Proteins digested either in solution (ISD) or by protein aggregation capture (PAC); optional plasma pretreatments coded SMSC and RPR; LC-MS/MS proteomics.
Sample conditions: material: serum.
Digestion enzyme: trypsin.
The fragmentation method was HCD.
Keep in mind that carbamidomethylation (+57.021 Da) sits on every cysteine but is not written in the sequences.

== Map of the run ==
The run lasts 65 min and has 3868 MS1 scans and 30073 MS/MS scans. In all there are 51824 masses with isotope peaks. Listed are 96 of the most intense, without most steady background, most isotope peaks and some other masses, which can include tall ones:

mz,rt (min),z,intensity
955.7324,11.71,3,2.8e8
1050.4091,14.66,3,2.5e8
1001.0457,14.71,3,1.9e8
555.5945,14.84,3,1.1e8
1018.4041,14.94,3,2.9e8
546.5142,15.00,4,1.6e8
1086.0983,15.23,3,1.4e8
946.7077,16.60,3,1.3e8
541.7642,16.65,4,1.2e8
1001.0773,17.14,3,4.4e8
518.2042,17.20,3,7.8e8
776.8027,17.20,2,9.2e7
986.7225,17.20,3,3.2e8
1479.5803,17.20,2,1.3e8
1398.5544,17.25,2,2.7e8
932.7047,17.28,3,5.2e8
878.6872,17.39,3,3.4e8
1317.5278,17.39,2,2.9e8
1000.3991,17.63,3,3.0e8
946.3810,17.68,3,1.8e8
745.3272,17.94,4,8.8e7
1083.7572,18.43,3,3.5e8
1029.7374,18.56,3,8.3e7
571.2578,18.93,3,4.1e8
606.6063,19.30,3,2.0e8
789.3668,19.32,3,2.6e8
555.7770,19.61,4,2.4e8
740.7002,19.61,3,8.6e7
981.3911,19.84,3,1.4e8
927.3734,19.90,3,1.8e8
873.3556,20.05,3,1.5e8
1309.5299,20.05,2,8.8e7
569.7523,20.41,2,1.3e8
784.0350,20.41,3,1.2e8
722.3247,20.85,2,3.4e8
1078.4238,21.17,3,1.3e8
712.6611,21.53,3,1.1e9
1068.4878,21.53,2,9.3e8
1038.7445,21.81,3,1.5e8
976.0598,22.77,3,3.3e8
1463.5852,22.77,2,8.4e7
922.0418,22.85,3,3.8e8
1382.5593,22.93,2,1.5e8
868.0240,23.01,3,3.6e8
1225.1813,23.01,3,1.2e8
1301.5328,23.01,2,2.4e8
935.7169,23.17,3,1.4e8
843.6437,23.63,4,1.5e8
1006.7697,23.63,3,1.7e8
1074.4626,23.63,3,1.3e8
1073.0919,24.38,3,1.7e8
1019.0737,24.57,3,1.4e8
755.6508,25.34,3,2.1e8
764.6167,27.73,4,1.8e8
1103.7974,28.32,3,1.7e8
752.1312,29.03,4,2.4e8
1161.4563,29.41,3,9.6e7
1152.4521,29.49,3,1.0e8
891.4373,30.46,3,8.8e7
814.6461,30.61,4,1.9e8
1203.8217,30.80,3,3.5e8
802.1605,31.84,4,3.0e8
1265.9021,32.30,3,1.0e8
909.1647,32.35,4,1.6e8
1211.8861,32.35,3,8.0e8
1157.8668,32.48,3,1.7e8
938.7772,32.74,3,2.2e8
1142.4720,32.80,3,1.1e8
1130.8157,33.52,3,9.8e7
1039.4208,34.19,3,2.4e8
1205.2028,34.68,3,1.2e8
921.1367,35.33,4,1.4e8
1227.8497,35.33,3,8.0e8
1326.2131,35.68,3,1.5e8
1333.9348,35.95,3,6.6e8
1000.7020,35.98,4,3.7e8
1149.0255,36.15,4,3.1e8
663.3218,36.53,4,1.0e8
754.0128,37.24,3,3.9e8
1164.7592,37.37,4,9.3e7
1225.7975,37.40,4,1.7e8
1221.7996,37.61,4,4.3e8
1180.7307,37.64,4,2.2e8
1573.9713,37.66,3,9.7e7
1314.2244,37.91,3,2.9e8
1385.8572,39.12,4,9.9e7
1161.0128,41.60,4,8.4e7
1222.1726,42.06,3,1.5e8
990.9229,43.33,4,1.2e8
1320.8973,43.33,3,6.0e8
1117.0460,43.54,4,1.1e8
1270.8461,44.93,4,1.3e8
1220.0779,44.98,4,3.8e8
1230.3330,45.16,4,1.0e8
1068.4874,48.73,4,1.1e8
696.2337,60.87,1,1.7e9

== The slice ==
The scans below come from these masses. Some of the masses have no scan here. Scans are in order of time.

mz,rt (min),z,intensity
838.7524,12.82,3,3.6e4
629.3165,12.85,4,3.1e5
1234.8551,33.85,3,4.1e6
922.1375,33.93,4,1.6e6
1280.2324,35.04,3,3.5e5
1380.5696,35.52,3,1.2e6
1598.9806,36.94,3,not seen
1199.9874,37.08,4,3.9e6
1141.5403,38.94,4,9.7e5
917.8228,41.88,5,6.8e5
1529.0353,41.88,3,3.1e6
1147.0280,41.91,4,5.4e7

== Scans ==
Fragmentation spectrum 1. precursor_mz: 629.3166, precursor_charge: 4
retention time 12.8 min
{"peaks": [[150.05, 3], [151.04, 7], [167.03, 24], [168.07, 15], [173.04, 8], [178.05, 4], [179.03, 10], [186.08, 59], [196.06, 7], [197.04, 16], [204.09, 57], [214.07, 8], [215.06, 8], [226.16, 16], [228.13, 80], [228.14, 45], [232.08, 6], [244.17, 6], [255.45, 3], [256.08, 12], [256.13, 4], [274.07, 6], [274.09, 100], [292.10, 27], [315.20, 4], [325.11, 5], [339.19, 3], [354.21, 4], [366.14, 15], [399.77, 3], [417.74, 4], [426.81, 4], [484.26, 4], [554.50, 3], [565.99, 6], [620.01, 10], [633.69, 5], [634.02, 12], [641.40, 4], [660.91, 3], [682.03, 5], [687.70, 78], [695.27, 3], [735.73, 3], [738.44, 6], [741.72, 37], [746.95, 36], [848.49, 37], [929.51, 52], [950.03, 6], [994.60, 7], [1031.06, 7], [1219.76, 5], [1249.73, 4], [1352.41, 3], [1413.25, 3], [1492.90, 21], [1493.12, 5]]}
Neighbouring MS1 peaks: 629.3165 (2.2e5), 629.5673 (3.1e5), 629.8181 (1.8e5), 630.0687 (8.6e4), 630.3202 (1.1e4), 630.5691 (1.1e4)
Fragment matches:
244.17  y2
315.20  y3
641.40  y6
994.60  y9
1219.76  y11
660.91  y12++
1249.73  b12
226.16  y2-H2O
256.13  b3-H2O
168.07  oxonium HexNAc-2H2O
186.08  oxonium HexNAc-H2O
204.09  oxonium HexNAc
274.09  oxonium NeuAc-H2O
292.10  oxonium NeuAc
366.14  oxonium HexHexNAc
565.99  Y1+++
746.95  Y0++
848.49  Y1++
1492.90  Y0
354.21  int KPQ
Suggested sequence: ATTPKPQKPTKAPK with O-linked sugar of composition HexNAc2Hex2NeuAc1 (+1021.360 Da) (unlocalised)
Conf.: highly likely, 90%

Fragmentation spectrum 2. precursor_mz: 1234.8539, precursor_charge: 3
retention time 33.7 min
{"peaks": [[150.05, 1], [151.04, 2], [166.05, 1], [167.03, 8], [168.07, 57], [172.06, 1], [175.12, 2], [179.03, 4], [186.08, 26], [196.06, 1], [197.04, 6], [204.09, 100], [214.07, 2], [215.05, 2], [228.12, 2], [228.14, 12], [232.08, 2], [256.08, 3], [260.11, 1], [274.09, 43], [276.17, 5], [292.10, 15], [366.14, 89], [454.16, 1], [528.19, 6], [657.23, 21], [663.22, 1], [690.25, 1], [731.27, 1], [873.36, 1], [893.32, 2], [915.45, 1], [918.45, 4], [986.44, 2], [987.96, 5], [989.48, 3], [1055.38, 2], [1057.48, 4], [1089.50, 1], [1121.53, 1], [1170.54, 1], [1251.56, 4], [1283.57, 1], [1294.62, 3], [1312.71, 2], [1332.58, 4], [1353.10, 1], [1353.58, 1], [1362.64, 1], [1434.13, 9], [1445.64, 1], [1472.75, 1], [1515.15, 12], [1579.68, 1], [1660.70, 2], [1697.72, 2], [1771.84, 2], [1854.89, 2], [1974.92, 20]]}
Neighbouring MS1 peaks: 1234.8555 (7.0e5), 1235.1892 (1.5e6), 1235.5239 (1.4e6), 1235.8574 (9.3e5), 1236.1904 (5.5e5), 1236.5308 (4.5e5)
Fragment matches:
175.12  y1
276.17  y2
260.11  b2
663.22  b5
873.36  b7
986.44  b8
1057.48  b9
168.07  oxonium HexNAc-2H2O
186.08  oxonium HexNAc-H2O
204.09  oxonium HexNAc
366.14  oxonium HexHexNAc
528.19  oxonium Hex2HexNAc
987.96  Y1++
1089.50  Y2++
1170.54  Y3++
1251.56  Y4++
1332.58  Y5++
1771.84  Y0
1974.92  Y1
Suggested sequence: VCQDCPLLAPLNDTR, glycosylated (about 1931 Da of glycan, composition uncertain)
Conf.: highly likely, 90%

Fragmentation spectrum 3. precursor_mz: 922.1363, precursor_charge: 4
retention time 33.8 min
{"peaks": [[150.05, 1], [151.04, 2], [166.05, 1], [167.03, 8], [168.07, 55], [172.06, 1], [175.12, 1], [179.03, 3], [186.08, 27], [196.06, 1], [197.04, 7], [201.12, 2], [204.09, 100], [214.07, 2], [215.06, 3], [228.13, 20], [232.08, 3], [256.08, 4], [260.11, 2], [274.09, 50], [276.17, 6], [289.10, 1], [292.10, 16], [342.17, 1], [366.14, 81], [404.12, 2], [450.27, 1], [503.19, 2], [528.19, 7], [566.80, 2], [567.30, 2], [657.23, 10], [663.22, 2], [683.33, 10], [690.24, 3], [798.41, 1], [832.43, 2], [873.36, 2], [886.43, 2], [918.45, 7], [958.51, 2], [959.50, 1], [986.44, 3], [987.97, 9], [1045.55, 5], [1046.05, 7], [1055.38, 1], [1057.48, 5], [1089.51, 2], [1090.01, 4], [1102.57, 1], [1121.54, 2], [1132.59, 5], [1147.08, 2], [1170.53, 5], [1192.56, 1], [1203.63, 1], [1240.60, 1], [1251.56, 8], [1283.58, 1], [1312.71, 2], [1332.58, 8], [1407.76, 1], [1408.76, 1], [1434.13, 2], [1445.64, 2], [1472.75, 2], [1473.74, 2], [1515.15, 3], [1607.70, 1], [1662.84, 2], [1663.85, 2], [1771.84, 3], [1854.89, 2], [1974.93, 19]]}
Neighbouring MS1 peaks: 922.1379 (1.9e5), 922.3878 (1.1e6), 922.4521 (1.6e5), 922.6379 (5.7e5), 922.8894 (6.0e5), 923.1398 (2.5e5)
Fragment matches:
175.12  y1
276.17  y2
260.11  b2
503.19  b4
663.22  b5
873.36  b7
986.44  b8
1057.48  b9
168.07  oxonium HexNAc-2H2O
186.08  oxonium HexNAc-H2O
204.09  oxonium HexNAc
274.09  oxonium NeuAc-H2O
292.10  oxonium NeuAc
366.14  oxonium HexHexNAc
528.19  oxonium Hex2HexNAc
657.23  oxonium HexHexNAcNeuAc
886.43  Y0++
987.97  Y1++
1089.51  Y2++
1170.53  Y3++
1251.56  Y4++
1332.58  Y5++
1771.84  Y0
1974.93  Y1
289.10  int CQ
404.12  int CQD
1090.01  Y2++ M+1
Suggested sequence: VCQDCPLLAPLN[Glycan:HexNAc4Hex5NeuAc1]DTR
Conf.: highly likely, 90%

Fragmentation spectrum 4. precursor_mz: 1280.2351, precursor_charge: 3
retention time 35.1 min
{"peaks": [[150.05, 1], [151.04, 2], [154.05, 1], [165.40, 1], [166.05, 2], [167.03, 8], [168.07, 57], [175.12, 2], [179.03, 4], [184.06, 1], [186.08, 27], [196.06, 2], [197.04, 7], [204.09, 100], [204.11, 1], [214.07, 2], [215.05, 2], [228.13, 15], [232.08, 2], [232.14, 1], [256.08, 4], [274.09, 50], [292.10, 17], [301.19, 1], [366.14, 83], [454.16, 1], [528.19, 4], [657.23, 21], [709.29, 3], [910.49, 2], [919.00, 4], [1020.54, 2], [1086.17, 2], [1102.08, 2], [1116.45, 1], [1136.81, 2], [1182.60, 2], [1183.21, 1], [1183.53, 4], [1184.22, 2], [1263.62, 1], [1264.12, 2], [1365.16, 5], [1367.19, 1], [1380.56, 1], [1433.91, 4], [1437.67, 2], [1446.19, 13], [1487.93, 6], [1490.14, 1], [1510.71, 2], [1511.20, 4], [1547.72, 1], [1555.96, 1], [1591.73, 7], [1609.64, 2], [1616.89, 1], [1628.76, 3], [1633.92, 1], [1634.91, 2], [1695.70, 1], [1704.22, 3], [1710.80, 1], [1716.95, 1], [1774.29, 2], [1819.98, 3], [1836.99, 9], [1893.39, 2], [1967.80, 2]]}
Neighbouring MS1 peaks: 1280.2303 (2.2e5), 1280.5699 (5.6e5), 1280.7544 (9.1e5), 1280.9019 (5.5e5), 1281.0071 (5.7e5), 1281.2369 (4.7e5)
Fragment matches: no ion series assigned
Suggested sequence: no peptide assigned

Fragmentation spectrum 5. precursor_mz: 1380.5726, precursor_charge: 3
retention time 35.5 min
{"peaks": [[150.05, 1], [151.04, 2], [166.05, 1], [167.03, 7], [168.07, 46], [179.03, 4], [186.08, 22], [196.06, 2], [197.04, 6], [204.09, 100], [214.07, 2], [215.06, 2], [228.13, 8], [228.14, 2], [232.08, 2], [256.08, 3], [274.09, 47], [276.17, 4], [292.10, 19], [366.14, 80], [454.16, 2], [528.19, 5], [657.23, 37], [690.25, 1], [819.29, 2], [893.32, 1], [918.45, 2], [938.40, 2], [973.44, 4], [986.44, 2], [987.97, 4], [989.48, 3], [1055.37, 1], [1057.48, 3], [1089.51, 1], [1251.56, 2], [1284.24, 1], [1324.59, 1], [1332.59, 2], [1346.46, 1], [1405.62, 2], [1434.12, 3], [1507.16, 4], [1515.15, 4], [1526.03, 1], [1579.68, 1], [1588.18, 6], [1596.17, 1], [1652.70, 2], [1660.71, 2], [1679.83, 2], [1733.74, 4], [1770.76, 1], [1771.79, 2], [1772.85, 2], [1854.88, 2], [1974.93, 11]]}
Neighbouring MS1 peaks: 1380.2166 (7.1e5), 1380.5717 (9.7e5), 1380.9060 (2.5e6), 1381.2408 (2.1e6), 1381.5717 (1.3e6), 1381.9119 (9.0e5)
Fragment matches:
276.17  y2
986.44  b8
1057.48  b9
168.07  oxonium HexNAc-2H2O
186.08  oxonium HexNAc-H2O
204.09  oxonium HexNAc
274.09  oxonium NeuAc-H2O
292.10  oxonium NeuAc
366.14  oxonium HexHexNAc
528.19  oxonium Hex2HexNAc
657.23  oxonium HexHexNAcNeuAc
987.97  Y1++
1089.51  Y2++
1251.56  Y4++
1332.59  Y5++
1974.93  Y1
Suggested sequence: VCQDCPLLAPLN[Glycan:HexNAc4Hex6NeuAc2]DTR isolated at M+1
Conf.: highly likely, 90%

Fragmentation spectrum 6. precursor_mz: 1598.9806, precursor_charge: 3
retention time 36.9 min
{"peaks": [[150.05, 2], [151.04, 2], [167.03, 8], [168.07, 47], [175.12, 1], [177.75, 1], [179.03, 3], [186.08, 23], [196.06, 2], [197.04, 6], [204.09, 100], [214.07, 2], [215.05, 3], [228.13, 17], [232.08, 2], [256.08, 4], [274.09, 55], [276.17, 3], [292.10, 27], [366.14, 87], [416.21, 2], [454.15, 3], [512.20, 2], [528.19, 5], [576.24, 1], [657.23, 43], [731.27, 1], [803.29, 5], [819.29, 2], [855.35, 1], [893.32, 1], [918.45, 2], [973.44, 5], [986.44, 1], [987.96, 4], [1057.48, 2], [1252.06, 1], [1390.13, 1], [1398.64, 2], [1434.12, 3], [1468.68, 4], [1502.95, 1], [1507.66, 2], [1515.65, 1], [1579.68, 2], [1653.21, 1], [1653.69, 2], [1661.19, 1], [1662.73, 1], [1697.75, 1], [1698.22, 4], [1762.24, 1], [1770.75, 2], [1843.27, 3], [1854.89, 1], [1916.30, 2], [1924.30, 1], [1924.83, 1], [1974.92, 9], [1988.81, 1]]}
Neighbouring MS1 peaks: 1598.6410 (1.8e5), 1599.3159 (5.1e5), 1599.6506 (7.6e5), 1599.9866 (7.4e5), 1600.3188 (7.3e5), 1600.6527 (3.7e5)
Fragment matches: no ion series assigned
Suggested sequence: unassigned

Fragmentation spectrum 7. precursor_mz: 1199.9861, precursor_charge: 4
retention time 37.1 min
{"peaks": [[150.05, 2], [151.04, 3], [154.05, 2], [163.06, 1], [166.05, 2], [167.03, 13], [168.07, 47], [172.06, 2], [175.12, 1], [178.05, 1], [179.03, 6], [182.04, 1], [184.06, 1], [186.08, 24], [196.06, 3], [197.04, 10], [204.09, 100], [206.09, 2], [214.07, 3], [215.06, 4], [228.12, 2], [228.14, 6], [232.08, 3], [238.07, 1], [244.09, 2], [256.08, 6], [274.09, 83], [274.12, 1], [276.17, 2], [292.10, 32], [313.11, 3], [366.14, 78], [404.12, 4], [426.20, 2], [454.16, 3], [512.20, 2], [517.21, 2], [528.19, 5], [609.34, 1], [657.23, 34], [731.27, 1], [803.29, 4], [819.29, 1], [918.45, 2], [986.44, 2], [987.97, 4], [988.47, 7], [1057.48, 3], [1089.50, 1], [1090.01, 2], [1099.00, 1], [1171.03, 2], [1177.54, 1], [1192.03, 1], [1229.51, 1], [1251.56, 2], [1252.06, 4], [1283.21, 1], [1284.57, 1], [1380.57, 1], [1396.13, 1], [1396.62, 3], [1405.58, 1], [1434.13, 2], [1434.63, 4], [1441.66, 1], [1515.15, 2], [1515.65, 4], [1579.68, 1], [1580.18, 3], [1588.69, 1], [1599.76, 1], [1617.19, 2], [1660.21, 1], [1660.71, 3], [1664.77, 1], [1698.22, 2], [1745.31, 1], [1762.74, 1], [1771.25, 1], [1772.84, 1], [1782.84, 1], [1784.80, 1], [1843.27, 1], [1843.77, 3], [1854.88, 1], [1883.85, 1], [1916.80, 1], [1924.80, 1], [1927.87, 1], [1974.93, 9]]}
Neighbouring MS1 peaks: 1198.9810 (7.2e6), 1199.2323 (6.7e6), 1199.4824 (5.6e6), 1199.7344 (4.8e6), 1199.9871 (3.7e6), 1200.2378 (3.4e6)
Fragment matches:
175.12  y1
276.17  y2
986.44  b8
1057.48  b9
168.07  oxonium HexNAc-2H2O
186.08  oxonium HexNAc-H2O
204.09  oxonium HexNAc
274.09  oxonium NeuAc-H2O
292.10  oxonium NeuAc
366.14  oxonium HexHexNAc
512.20  oxonium HexHexNAcFuc
528.19  oxonium Hex2HexNAc
657.23  oxonium HexHexNAcNeuAc
987.97  Y1++
1089.50  Y2++
1251.56  Y4++
1974.93  Y1
244.09  int QD
404.12  int CQD
988.47  Y1++ M+1
1090.01  Y2++ M+1
1252.06  Y4++ M+1
Suggested sequence: VCQDCPLLAPLNDTR, glycosylated (about 3024 Da of glycan, composition uncertain), taking the precursor as the M+1 isotope peak
Conf.: highly likely, 90%

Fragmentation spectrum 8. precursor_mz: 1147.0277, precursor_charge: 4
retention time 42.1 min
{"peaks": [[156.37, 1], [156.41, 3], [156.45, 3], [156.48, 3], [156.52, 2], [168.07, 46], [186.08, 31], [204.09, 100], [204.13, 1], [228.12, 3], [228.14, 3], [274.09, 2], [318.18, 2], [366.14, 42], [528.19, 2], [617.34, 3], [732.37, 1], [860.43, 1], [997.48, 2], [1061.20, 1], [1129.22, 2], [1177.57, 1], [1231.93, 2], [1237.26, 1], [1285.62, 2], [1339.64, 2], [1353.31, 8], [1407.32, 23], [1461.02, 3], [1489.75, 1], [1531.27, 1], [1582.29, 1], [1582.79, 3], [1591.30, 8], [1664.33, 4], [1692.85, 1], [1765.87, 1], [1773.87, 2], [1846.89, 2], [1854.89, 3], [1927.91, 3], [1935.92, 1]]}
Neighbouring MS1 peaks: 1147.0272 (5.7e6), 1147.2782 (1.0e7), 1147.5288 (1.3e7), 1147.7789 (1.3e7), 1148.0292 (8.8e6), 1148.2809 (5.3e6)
Fragment matches:
204.13  y2
318.18  y3
617.34  y5
732.37  y6
860.43  y7
997.48  y8
168.07  oxonium HexNAc-2H2O
186.08  oxonium HexNAc-H2O
204.09  oxonium HexNAc
366.14  oxonium HexHexNAc
528.19  oxonium Hex2HexNAc
1061.20  Y1+++
1177.57  Y2+Fuc+++
1489.75  Y0++
1591.30  Y1++
1664.33  Y1+Fuc++
1692.85  Y2++
1765.87  Y2+Fuc++
1773.87  Y3++
1854.89  Y4++
1935.92  Y5++
Suggested sequence: EEQYN[Glycan:HexNAc4Hex4Fuc1]STYRVVSVLTVLHQDWLNGK
Conf.: highly likely, 90%

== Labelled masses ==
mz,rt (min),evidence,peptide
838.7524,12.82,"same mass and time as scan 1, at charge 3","ATTPKPQKPTKAPK, carrying O-linked sugar of composition HexNAc2Hex2NeuAc1 (+1021.360 Da) at an undetermined site"
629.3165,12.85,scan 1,"ATTPKPQKPTKAPK plus O-linked sugar of composition HexNAc2Hex2NeuAc1 (+1021.360 Da), site not determined"
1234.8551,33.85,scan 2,"VCQDCPLLAPLNDTR, glycosylated (about 1931 Da of glycan, composition uncertain)"
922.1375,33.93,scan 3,VCQDCPLLAPLN[Glycan:HexNAc4Hex5NeuAc1]DTR
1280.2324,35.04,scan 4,unassigned
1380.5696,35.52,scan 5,VCQDCPLLAPLN[Glycan:HexNAc4Hex6NeuAc2]DTR isolated at M+1
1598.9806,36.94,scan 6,unassigned
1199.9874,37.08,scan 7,"VCQDCPLLAPLNDTR with an N-glycan of about 3024 Da, composition not settled, taking the precursor as the M+1 isotope peak"
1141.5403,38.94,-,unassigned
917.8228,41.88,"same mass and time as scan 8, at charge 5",EEQYN[Glycan:HexNAc4Hex4Fuc1]STYRVVSVLTVLHQDWLNGK
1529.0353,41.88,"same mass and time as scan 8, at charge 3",EEQYN[Glycan:HexNAc4Hex4Fuc1]STYRVVSVLTVLHQDWLNGK
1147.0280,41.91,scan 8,EEQYN[Glycan:HexNAc4Hex4Fuc1]STYRVVSVLTVLHQDWLNGK